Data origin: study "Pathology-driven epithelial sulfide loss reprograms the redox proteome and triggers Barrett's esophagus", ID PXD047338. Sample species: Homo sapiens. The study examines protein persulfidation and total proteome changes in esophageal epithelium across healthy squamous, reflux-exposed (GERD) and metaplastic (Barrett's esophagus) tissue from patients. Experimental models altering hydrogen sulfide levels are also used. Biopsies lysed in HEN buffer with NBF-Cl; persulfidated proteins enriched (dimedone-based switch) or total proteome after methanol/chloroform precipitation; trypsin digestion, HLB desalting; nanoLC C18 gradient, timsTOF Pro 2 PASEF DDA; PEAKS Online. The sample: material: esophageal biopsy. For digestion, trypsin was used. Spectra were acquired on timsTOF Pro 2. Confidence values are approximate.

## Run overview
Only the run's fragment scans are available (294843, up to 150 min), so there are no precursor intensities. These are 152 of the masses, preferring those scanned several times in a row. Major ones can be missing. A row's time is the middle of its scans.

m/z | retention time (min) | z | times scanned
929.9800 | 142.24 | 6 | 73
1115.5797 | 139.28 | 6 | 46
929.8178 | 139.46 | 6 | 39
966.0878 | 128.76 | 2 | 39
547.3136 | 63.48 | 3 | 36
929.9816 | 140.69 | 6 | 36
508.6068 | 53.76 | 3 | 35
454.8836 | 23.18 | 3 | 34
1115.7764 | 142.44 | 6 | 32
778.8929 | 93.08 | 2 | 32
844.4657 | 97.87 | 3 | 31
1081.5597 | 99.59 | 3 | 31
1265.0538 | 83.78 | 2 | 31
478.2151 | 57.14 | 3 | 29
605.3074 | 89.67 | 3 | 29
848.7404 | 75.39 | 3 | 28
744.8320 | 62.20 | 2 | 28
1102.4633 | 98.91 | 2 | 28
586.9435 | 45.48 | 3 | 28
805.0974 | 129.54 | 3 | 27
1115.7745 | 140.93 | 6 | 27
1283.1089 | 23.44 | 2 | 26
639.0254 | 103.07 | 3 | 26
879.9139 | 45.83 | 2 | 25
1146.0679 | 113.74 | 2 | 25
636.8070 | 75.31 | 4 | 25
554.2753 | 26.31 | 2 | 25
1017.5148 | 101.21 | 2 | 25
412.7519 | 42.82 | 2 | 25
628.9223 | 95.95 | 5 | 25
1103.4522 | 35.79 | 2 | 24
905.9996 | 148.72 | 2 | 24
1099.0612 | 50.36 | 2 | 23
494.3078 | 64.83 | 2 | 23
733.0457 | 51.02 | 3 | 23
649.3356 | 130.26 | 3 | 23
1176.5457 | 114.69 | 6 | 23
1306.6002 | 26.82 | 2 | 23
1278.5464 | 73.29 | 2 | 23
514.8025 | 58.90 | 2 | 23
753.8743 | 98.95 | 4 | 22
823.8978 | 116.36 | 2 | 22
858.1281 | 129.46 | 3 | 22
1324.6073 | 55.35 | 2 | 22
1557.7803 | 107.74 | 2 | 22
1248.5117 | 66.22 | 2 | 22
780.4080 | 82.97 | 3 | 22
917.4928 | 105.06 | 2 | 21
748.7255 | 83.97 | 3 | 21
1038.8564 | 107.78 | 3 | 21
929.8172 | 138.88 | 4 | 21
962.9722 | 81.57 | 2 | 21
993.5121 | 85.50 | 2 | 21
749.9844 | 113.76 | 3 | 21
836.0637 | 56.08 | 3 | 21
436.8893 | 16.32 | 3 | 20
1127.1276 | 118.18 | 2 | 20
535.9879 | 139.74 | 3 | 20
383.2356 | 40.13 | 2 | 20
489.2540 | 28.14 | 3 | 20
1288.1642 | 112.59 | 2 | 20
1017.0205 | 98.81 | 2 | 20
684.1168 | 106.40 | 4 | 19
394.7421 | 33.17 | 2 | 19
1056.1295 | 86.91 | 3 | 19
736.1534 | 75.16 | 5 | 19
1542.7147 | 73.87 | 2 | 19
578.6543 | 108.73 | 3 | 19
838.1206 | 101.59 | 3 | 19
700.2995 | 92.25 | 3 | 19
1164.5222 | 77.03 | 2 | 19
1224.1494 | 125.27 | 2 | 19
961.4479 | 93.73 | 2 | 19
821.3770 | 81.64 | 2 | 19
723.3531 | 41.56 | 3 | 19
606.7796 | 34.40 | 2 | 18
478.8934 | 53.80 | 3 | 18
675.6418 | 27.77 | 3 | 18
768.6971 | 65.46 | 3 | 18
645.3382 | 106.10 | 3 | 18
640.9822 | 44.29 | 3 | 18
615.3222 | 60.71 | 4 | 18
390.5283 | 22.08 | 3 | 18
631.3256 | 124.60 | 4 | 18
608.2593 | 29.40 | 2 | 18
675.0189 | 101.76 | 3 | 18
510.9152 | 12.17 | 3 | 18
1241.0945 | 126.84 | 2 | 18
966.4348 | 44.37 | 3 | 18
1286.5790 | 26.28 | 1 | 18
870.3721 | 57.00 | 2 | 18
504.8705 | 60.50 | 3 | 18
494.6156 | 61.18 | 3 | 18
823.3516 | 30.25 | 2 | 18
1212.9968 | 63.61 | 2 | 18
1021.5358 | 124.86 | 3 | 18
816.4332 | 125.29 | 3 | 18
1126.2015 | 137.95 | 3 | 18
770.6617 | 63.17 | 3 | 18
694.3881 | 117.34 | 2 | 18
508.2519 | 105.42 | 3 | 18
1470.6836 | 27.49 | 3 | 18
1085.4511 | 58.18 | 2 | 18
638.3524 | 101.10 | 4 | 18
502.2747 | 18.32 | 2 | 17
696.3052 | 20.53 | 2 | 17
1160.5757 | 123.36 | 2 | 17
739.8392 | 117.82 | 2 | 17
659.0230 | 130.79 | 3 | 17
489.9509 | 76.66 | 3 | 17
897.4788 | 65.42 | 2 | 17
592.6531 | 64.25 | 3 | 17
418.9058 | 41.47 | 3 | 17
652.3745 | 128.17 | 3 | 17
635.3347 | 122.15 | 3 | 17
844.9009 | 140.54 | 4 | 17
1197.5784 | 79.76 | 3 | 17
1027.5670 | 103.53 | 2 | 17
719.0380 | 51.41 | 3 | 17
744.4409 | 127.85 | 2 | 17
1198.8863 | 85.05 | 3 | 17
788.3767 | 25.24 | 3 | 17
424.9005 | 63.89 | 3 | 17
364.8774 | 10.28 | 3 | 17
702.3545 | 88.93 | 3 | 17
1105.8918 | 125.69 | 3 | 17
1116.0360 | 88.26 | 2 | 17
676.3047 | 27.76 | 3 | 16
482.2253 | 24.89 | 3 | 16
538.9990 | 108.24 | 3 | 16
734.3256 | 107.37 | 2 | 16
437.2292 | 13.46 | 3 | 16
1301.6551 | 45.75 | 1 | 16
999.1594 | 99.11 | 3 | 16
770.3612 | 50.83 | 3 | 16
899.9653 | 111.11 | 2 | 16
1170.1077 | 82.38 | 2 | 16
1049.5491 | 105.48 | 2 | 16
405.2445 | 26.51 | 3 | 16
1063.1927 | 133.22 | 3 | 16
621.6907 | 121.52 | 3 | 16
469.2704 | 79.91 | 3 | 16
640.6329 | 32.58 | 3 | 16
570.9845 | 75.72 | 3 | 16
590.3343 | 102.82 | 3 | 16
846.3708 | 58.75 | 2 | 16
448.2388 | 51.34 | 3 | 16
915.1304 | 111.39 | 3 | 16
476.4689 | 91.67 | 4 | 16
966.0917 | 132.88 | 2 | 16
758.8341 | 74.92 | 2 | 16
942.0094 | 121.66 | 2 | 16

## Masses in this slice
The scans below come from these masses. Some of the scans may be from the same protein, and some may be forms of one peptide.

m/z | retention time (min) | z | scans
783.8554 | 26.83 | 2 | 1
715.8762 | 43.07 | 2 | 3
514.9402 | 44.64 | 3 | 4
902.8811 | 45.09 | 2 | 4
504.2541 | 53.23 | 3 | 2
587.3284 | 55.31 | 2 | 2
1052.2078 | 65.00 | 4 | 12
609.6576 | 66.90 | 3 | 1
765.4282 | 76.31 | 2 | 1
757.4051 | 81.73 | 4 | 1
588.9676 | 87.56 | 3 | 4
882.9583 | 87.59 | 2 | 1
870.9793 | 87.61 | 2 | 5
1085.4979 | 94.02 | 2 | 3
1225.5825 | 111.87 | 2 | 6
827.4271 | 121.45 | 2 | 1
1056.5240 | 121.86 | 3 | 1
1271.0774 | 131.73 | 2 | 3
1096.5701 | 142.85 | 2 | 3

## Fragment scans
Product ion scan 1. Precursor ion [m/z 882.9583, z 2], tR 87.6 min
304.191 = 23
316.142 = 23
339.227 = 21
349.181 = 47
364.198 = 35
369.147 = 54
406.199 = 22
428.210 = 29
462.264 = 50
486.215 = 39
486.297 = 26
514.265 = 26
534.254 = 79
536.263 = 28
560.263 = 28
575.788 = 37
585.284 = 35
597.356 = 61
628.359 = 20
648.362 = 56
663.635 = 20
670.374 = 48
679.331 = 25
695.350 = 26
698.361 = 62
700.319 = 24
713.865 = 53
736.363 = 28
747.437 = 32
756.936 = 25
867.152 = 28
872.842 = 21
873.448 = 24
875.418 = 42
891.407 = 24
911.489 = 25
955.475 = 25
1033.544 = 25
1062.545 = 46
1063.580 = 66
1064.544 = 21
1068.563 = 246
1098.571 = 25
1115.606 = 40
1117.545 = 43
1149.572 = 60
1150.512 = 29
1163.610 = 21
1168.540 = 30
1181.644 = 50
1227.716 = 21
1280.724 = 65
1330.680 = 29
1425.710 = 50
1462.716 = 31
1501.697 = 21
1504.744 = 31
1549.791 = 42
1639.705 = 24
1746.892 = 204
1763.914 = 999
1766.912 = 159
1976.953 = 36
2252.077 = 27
Best match: AIVAIENPADVSVISSR + an aluminium ion in place of three protons (+23.958 Da) (site open), about even, 40%
What each peak is: 349.181: y3, 462.264: y4, 597.356: b6, 648.362: y6, 747.437: y7, 1117.545: b11, 1168.540: y11

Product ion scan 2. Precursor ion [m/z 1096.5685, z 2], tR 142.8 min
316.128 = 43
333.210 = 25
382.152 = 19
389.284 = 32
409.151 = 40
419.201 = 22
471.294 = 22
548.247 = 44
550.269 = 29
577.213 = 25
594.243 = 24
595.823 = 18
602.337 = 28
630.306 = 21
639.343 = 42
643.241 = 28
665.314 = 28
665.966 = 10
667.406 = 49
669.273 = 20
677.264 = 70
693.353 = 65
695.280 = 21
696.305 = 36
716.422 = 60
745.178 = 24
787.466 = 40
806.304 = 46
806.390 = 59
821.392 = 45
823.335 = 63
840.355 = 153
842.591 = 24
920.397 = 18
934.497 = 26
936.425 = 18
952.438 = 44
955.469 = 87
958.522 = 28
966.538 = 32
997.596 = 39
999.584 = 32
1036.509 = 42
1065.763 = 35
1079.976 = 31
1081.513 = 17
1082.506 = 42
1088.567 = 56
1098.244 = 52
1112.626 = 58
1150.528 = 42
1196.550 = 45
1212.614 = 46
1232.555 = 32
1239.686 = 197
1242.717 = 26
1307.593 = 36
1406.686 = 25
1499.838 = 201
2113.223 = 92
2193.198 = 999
Best match: M(+15.99)NFANVFIGANPLAVDLLEK, highly likely, 90%
What each peak is: 409.151: b3, 577.213: b5-NH3, 594.243: b5, 716.422: y6, 787.466: y7, 823.335: b7-NH3, 840.355: b7, 936.425: b8-NH3, 997.596: y9, 1081.513: b10, 1239.686: y12, 1499.838: y14

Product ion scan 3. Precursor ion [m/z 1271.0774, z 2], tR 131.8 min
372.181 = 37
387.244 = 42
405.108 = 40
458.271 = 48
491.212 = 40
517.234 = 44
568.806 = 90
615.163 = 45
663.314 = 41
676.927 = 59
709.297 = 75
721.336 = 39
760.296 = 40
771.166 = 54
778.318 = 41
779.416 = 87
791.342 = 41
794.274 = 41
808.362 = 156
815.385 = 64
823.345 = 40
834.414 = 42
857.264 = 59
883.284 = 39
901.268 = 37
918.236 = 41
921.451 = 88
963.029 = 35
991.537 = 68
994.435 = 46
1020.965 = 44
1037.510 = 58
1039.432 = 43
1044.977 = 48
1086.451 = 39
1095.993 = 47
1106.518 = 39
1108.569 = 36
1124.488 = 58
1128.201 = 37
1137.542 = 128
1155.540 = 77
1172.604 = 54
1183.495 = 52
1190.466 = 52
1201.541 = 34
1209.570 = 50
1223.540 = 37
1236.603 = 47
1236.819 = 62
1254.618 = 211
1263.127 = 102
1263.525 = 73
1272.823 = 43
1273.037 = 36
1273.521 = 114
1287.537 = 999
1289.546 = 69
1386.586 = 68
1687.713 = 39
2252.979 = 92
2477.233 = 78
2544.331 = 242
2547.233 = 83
Best match: SLTYDEVISFVPPPLDQEEM(+15.99)ES, highly likely, 90%
What each peak is: 709.297: b6, 808.362: b7, 883.284: y7, 921.451: b8, 1137.542: b10-H2O, 1155.540: b10, 1190.466: y10, 1236.603: b11-H2O, 1254.618: b11, 1287.537: y11, 1386.586: y12

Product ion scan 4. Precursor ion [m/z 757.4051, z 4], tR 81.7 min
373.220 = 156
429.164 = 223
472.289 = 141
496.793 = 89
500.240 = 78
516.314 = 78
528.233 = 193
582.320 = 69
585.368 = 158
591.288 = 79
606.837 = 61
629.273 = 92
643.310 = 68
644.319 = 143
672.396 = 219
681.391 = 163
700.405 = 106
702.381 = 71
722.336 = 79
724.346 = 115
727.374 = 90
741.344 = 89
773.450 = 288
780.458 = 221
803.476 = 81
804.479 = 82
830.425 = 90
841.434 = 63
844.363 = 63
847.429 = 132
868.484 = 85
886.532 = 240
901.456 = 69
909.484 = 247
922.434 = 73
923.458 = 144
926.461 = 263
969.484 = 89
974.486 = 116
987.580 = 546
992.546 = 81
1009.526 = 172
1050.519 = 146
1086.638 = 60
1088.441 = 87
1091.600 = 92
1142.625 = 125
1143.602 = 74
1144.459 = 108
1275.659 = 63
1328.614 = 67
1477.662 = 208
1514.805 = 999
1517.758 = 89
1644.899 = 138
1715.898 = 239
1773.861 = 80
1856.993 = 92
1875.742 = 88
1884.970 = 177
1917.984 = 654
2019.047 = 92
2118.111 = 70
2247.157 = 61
Best match: TSPKPAVVETVTTAKPQQIQALM(+15.99)DEVTK, highly likely, 90%
What each peak is: 582.320: b6, 591.288: y5, 681.391: b7, 702.381: b20 3+, 780.458: b8, 868.484: b17 2+, 992.546: b10-H2O, 1050.519: y9, 1091.600: b11-H2O, 1715.898: y15, 1917.984: y17, 2118.111: y19, 2247.157: y20

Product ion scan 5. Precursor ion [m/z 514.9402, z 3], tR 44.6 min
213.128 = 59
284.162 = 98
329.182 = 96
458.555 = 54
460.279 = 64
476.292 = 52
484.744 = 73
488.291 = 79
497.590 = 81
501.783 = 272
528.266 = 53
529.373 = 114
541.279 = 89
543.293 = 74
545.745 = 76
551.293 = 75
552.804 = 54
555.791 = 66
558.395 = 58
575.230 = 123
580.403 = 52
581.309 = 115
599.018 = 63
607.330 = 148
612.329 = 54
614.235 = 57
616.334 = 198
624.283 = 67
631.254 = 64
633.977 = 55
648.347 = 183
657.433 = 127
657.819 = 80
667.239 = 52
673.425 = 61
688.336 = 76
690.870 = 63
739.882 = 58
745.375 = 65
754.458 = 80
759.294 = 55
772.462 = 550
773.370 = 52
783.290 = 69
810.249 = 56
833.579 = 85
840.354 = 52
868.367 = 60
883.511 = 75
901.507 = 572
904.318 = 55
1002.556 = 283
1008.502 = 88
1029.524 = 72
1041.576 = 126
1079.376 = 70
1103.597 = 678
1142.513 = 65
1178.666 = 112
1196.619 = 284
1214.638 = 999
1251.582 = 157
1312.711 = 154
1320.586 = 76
Best match: unidentified

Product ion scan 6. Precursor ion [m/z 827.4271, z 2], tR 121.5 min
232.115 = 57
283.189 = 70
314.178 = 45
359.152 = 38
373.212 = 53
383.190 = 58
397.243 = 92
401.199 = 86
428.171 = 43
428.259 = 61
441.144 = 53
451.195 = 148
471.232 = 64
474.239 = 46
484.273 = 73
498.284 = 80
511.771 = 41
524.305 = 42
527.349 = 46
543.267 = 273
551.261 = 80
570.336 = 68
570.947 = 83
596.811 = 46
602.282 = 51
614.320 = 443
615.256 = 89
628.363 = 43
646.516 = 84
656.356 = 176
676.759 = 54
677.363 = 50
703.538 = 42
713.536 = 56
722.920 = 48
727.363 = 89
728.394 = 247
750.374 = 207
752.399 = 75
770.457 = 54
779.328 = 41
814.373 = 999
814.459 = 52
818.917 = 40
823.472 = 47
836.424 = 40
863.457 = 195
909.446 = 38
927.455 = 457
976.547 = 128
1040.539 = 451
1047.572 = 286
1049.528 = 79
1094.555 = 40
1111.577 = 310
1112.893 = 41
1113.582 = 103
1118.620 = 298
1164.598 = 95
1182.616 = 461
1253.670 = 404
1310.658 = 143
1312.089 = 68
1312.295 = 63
Best match: SAELAAALLSIYM(+15.99)ER, almost certain, 99%
What each peak is: 383.190: b4-H2O, 401.199: b4, 451.195: y3, 511.771: y8-H2O 2+, 750.374: y6-CH4SO, 814.373: y6, 818.917: parent-NH3 2+, 863.457: y7-CH4SO, 909.446: y7-H2O, 927.455: y7, 976.547: y8-CH4SO, 1040.539: y8, 1047.572: y9-CH4SO, 1094.555: y9-NH3, 1111.577: y9, 1118.620: y10-CH4SO, 1164.598: y10-H2O, 1182.616: y10

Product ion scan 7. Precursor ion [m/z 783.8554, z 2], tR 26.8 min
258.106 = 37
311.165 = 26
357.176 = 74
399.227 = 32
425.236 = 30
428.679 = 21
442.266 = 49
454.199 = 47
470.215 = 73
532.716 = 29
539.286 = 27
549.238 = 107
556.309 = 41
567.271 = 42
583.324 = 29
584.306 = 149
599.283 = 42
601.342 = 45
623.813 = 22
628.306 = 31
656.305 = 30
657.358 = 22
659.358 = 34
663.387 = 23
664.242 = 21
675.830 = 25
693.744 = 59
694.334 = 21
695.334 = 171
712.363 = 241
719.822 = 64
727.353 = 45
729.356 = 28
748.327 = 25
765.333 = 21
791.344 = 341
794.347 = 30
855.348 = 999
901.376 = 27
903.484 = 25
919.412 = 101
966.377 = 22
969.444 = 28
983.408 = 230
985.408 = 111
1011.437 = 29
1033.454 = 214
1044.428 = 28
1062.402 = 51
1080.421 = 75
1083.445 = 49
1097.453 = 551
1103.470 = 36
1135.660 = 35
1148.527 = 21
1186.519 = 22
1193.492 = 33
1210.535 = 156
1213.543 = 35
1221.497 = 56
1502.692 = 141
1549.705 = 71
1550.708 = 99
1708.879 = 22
Best match: AGEVINQPMM(+31.99)M(+15.99)AAR, about even, 40%; else AGEVINQPM(+15.99)M(+31.99)MAAR, less likely, 25%; else AGEVINQPM(+15.99)MM(+31.99)AAR, less likely, 20%
Too few site-determining ions to place the modification firmly.
What each peak is under the best match: 258.106: b3, 357.176: b4, 549.238: y9 2+, 556.309: a6, 567.271: b6-NH3, 584.306: b6, 695.334: b7-NH3, 712.363: b7, 719.822: y12 2+, 748.327: y13 2+, 855.348: y7, 919.412: y8-CH4SO, 966.377: y8-NH3, 983.408: y8, 1033.454: y9-CH4SO, 1080.421: y9-NH3, 1097.453: y9, 1103.470: b10, 1186.519: b11-CH4SO, 1193.492: y10-NH3, 1210.535: y10

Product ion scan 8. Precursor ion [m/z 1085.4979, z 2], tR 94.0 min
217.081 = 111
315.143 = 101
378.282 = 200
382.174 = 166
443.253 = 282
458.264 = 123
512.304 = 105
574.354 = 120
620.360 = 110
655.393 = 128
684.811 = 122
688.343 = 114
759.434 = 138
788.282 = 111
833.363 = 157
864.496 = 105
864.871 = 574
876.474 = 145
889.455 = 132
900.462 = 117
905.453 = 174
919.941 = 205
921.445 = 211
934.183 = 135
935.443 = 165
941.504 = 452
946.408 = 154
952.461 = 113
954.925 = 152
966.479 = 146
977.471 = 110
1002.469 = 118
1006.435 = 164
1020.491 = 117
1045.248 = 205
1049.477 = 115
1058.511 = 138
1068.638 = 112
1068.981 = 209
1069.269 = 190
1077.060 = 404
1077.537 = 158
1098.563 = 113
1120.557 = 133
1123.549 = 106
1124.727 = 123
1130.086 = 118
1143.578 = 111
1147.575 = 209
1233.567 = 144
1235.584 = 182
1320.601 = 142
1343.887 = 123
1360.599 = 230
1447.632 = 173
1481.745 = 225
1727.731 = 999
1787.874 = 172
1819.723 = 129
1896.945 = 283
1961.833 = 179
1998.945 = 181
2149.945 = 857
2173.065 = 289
Best match: SEIIPM(+31.99)FSNLASDEQDSVR, less likely, 35%
What each peak is: 217.081: b2, 443.253: b4, 977.471: y17 2+, 1006.435: y9, 1233.567: y11, 1235.584: b11, 1320.601: y12, 1727.731: y15

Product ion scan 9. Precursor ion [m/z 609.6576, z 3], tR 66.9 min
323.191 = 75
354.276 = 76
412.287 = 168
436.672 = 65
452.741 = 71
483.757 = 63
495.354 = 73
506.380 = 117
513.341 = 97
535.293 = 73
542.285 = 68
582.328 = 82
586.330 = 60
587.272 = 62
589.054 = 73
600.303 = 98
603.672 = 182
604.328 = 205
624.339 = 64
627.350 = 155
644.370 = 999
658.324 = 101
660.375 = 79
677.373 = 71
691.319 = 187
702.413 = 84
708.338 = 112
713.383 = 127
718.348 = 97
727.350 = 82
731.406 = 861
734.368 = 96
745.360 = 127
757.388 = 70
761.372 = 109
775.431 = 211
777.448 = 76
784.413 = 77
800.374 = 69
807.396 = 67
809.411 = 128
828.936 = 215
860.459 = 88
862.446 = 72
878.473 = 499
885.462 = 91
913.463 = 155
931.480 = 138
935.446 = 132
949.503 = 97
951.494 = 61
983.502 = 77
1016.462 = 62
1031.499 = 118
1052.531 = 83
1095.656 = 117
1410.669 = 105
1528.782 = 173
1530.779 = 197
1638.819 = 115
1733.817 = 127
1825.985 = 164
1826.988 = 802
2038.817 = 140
Best match: GLKLTFDSSFSPNTGKK, almost certain, 99%
What each peak is: 412.287: b4, 513.341: b5, 627.350: y6-NH3, 644.370: y6, 708.338: y13 2+, 713.383: y7-H2O, 731.406: y7, 775.431: b7, 828.936: y15 2+, 860.459: y8-H2O, 878.473: y8, 885.462: y16 2+, 931.480: b9-H2O, 949.503: b9, 1052.531: y10, 1528.782: y14, 1638.819: y15-H2O

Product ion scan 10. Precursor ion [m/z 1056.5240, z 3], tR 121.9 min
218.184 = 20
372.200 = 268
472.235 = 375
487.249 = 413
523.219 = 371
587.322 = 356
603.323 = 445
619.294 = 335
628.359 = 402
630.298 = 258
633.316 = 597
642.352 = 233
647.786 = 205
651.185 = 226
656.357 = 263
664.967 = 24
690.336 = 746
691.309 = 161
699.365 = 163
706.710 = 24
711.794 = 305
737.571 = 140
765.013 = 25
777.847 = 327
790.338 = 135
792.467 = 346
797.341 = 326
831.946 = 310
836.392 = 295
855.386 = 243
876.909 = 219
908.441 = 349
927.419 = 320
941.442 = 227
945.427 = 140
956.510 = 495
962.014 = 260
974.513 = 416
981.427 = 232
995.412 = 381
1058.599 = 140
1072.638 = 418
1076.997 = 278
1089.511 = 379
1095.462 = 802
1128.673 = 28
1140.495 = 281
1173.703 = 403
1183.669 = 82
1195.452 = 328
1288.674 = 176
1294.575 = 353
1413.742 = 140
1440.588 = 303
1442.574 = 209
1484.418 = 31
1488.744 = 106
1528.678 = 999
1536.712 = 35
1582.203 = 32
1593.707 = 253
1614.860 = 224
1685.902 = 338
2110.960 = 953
Best match: VFEM(+15.99)IESQDPTM(+15.99)IGVAVDTVGILGSNVEGK, highly likely, 90%
What each peak is: 523.219: b4, 587.322: y12 2+, 633.316: y6, 690.336: y7, 956.510: y10-NH3, 1095.462: b9, 1288.674: y13, 1440.588: b12, 1614.860: y17

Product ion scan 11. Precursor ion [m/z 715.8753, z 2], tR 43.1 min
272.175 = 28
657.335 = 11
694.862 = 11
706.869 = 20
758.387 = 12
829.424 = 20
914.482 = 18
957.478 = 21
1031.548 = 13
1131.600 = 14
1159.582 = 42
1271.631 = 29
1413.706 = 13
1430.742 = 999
Best match: TNQIQAAFREPR, about even, 60%
What each peak is: 272.175: y2, 706.869: parent-H2O 2+, 758.387: y6-NH3, 829.424: y7-NH3, 957.478: y8-NH3, 1159.582: b10, 1430.742: parent

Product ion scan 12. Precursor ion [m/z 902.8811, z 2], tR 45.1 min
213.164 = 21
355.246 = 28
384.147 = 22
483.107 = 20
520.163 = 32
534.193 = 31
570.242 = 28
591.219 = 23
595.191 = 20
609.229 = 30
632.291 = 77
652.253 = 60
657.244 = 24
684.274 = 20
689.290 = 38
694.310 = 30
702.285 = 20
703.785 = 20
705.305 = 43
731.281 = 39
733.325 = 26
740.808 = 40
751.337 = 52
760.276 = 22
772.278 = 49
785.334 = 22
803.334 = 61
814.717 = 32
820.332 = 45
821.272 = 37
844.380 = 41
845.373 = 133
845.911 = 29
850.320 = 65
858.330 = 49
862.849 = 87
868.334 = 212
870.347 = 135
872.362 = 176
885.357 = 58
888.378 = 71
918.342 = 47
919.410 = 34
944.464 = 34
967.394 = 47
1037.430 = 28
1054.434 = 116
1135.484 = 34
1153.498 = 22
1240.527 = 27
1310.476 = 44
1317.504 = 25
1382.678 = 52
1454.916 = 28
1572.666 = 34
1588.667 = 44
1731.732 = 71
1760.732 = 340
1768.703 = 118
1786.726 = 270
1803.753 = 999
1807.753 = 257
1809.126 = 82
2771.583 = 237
Best match: TDYNASVSVPDSSGPER with an aluminium ion in place of three protons (+23.958 Da) (unlocalised), about even, 40%
What each peak is: 632.291: y6, 652.253: b6, 733.325: b7-H2O, 820.332: b8-H2O, 850.320: y8-H2O, 868.334: y8, 919.410: b9-H2O, 967.394: y9, 1054.434: y10, 1135.484: y11-H2O, 1153.498: y11, 1240.527: y12, 1588.667: y15

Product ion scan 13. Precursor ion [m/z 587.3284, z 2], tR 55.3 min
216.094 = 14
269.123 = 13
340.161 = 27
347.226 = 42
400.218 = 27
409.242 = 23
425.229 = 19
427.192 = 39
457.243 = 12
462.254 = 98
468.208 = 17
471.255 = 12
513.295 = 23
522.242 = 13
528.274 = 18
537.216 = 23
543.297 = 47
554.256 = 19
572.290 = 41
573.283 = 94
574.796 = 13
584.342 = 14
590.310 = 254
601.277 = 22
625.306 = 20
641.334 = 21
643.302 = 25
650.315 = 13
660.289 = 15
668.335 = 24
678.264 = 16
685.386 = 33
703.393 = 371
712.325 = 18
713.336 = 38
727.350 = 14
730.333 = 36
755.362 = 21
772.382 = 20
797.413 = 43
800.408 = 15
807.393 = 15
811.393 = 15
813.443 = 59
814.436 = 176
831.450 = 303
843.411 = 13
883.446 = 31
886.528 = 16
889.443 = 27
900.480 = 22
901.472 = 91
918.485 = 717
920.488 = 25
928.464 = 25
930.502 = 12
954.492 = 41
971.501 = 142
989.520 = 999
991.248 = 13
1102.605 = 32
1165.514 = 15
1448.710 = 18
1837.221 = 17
Best match: ALASQLQDSLK, almost certain, 99%
What each peak is: 347.226: y3, 400.218: int. LASQ, 462.254: y4, 471.255: b5, 543.297: y10-NH3 2+, 573.283: y5-NH3, 584.342: b6, 590.310: y5, 685.386: y6-H2O, 703.393: y6, 813.443: y7-H2O, 814.436: y7-NH3, 831.450: y7, 900.480: y8-H2O, 918.485: y8, 971.501: y9-H2O, 989.520: y9, 1102.605: y10

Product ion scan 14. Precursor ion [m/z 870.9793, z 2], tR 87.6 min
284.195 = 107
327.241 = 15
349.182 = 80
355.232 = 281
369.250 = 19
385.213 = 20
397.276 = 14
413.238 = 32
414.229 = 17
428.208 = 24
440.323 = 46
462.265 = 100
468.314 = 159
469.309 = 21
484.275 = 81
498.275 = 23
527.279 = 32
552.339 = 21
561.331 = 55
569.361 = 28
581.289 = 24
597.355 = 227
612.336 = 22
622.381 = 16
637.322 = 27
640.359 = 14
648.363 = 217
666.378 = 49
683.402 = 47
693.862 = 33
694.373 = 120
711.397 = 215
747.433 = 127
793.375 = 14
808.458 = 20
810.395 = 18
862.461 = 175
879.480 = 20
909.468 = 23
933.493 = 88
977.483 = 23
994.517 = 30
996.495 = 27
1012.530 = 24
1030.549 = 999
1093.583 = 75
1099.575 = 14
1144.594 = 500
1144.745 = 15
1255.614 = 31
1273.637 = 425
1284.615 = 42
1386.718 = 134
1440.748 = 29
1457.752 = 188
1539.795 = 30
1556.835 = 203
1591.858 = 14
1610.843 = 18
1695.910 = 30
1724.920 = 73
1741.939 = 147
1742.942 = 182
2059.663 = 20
Best match: AIVAIENPADVSVISSR, almost certain, 99%
What each peak is: 284.195: b3, 349.182: y3, 355.232: b4, 397.276: int. IVAI, 413.238: int. VAIE, 440.323: a5, 462.265: y4, 468.314: b5, 561.331: y5, 569.361: a6, 597.355: b6, 637.322: y12 2+, 648.363: y6, 683.402: a7, 693.862: y13 2+, 694.373: b7-NH3, 711.397: b7, 747.433: y7, 808.458: b8, 862.461: y8, 879.480: b9, 933.493: y9, 977.483: b10-NH3, 994.517: b10, 1012.530: y10-H2O, 1030.549: y10, 1093.583: b11, 1144.594: y11, 1255.614: y12-H2O, 1273.637: y12, 1386.718: y13, 1440.748: y14-NH3, 1457.752: y14, 1539.795: y15-NH3, 1556.835: y15

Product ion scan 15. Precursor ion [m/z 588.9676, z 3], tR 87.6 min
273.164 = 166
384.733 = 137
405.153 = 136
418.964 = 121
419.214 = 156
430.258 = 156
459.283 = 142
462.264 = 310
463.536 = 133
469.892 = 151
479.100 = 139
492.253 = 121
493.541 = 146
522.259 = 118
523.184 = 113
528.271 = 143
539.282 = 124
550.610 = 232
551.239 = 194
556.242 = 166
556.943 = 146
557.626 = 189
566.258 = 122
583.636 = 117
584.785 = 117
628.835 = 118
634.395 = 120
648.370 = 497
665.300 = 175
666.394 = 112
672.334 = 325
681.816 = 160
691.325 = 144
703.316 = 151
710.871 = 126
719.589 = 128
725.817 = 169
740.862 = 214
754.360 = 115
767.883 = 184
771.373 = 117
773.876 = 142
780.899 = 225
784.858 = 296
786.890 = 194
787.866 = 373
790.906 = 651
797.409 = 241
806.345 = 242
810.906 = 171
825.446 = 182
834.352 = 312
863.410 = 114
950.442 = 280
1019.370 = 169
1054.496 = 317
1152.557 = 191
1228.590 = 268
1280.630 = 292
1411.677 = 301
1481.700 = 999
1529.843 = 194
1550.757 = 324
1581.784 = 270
Best match: AIVAIENPADVSVISSR plus an aluminium ion in place of three protons (+23.958 Da), site not determined, less likely, 35%
What each peak is: 462.264: y4, 584.785: y11 2+, 648.370: y6, 790.906: y15 2+, 1054.496: y10, 1481.700: y14

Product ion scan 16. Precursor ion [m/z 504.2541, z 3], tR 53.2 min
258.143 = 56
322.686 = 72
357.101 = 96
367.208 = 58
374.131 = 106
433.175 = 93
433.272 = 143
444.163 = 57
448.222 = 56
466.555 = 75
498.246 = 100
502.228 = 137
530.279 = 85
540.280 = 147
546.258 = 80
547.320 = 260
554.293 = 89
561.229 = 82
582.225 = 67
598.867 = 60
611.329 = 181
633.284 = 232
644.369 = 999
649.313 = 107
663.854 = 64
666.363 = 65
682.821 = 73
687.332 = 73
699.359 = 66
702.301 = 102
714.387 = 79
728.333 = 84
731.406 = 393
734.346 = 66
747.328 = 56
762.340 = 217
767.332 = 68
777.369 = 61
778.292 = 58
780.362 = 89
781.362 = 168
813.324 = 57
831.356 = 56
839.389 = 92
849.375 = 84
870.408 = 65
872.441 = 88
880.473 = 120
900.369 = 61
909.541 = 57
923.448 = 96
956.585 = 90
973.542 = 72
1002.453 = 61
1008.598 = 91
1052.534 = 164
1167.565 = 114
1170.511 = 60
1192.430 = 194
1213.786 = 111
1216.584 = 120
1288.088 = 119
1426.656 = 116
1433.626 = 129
Compared with scan 9, this peptide measures about 316.21 Da lighter. The peaks in common include that scan's y6, y7 and y10. Shifted by that mass: that scan's b9 to 633.284 (b6 here).
Best match: LT(-18.01)FDSSFSPNTGKK, more likely than not, 70%; else LTFD(-18.01)SSFSPNTGKK, less likely, 10%
Too few site-determining ions to place the modification firmly.
What each peak is under the best match: 322.686: y6 2+, 433.272: y4, 498.246: parent-H2O 3+, 546.258: b5, 547.320: y5, 633.284: b6, 644.369: y6, 649.313: y12-NH3 2+, 682.821: b13 2+, 714.387: y7-NH3, 731.406: y7, 762.340: b7-H2O, 780.362: b7, 849.375: b8-H2O, 1052.534: y10, 1167.565: y11

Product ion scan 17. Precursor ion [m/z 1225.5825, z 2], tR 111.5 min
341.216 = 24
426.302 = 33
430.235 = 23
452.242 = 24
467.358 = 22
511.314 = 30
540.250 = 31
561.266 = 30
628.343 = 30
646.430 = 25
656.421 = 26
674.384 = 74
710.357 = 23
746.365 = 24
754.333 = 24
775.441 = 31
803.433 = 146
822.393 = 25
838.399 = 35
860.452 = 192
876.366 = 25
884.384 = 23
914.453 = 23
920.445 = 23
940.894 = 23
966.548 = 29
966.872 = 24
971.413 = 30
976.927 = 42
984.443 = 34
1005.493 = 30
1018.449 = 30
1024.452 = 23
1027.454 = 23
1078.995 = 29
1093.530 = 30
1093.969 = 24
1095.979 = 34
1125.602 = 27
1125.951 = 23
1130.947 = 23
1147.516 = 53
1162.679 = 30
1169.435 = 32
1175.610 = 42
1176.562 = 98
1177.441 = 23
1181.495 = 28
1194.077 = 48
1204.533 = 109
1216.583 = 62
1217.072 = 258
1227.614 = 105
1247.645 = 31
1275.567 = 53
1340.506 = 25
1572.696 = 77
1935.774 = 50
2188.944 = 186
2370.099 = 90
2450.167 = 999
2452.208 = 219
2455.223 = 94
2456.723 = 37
Best match: GALVLGYEGW(+15.99)LAGYQM(+15.99)NFETAK, about even, 40%
What each peak is: 341.216: b4, 430.235: y4-H2O, 511.314: b6, 674.384: b7, 803.433: b8, 860.452: b9, 920.445: y8-CH4SO, 984.443: y8, 1147.516: y9, 1175.610: b11, 1204.533: y10, 1216.583: parent-H2O 2+, 1217.072: parent-NH3 2+, 1275.567: y11, 1572.696: y13-H2O, 2450.167: parent

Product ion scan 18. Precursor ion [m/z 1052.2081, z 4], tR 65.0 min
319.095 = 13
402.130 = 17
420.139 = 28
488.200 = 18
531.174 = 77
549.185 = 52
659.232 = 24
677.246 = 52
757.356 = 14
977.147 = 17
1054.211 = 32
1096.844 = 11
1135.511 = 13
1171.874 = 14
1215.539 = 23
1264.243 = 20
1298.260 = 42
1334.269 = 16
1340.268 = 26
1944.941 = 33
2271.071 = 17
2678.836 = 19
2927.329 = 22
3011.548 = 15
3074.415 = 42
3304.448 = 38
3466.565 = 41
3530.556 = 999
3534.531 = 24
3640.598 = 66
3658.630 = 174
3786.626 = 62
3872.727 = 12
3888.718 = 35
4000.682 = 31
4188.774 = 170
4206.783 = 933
Best match: (+42.01)-M(+15.99)ETEQPEETFPNTETNGEFGKRPAEDM(+15.99)EEEQAFKR, about even, 60%
What each peak is: 319.095: b2, 402.130: b3-H2O, 420.139: b3, 531.174: b4-H2O, 549.185: b4, 659.232: b5-H2O, 677.246: b5, 757.356: y19 3+, 1135.511: y19 2+, 3640.598: y31-NH3, 3786.626: y32

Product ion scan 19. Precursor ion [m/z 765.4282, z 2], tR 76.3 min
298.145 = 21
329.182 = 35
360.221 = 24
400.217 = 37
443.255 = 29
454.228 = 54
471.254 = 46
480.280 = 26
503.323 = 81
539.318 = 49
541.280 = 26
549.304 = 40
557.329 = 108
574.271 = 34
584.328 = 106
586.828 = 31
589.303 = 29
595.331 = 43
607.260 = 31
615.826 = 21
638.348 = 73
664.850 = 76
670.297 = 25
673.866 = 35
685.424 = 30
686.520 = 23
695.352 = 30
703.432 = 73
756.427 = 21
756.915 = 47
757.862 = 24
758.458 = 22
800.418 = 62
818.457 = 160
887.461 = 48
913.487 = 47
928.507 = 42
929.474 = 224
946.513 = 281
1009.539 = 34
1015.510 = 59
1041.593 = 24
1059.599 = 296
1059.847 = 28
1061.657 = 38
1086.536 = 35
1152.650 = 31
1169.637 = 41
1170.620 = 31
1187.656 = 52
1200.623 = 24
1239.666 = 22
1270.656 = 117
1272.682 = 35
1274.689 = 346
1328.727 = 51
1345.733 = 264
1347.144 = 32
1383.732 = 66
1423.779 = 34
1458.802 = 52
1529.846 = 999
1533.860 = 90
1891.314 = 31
Relative to scan 13, the neutral mass is about 356.20 Da heavier. Shared peaks include that scan's b5. Shifted by that mass: scan 13's y3 to 703.432 (y6 here), y4 to 818.457 (y7 here), y5 to 946.513 (y8 here), y6 to 1059.599 (y9 here), y7 to 1187.656 (y10 here).
Best match: ALASQLQDSLKDLK, almost certain, 99%
What each peak is: 329.182: int. SQL, 400.217: int. LASQ, 454.228: b5-NH3, 471.254: b5, 664.850: y12-NH3 2+, 685.424: y6-H2O, 703.432: y6, 756.427: parent-H2O 2+, 756.915: parent-NH3 2+, 818.457: y7, 928.507: y8-H2O, 946.513: y8, 1041.593: y9-H2O, 1059.599: y9, 1169.637: y10-H2O, 1170.620: y10-NH3, 1187.656: y10, 1270.656: b12, 1274.689: y11, 1345.733: y12, 1383.732: b13, 1458.802: y13, 1529.846: parent

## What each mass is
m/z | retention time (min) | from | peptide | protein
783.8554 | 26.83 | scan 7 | AGEVINQPMM(+31.99)M(+15.99)AAR (site uncertain) | VCL
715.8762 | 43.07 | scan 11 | TNQIQAAFREPR (uncertain) | RPSA, if the peptide is right
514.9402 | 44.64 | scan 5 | not assigned | -
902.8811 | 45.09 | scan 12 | TDYNASVSVPDSSGPER, carrying an aluminium ion in place of three protons (+23.958 Da) at an undetermined site (only a guess) | HNRNPK, if the peptide is right
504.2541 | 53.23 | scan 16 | LT(-18.01)FDSSFSPNTGKK (site uncertain) | VDAC1
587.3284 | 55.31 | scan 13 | ALASQLQDSLK | VCL
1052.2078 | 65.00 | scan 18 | (+42.01)-M(+15.99)ETEQPEETFPNTETNGEFGKRPAEDM(+15.99)EEEQAFKR (uncertain) | HNRNPK, if the peptide is right
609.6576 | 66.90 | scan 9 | GLKLTFDSSFSPNTGKK | VDAC1
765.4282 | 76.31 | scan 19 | ALASQLQDSLKDLK | VCL
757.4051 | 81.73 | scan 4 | TSPKPAVVETVTTAKPQQIQALM(+15.99)DEVTK | MARS1
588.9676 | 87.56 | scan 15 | AIVAIENPADVSVISSR + an aluminium ion in place of three protons (+23.958 Da) (site open) (only a guess) | RPSA (or a close relative), if the peptide is right
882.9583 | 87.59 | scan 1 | AIVAIENPADVSVISSR with an aluminium ion in place of three protons (+23.958 Da); the site is not settled (only a guess) | RPSA (or a close relative), if the peptide is right
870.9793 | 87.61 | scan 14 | AIVAIENPADVSVISSR | RPSA (or a close relative)
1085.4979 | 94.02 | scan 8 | SEIIPM(+31.99)FSNLASDEQDSVR (only a guess) | PPP2R1A, if the peptide is right
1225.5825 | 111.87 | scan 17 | GALVLGYEGW(+15.99)LAGYQM(+15.99)NFETAK (only a guess) | VDAC1, if the peptide is right
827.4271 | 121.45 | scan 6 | SAELAAALLSIYM(+15.99)ER | ESYT1
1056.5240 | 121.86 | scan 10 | VFEM(+15.99)IESQDPTM(+15.99)IGVAVDTVGILGSNVEGK | PSMD5
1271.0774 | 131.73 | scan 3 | SLTYDEVISFVPPPLDQEEM(+15.99)ES | MAPK14
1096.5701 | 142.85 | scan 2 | M(+15.99)NFANVFIGANPLAVDLLEK | MAPK14

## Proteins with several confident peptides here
- Scans 2 and 3: 2 peptides of Mitogen-activated protein kinase 14 (MAPK14, Q16539). These scans cover residues 268-287 and 339-360 of its 360 residues.
- Scans 7, 13 and 19: 3 peptides of Vinculin (VCL, P18206). These scans cover residues 571-584 and 890-903 of its 1134 residues.
- Scans 9 and 16: 2 peptides of Non-selective voltage-gated ion channel VDAC1 (VDAC1, P21796). These scans cover residues 94-110 of its 283 residues. Scan 17 may belong here too.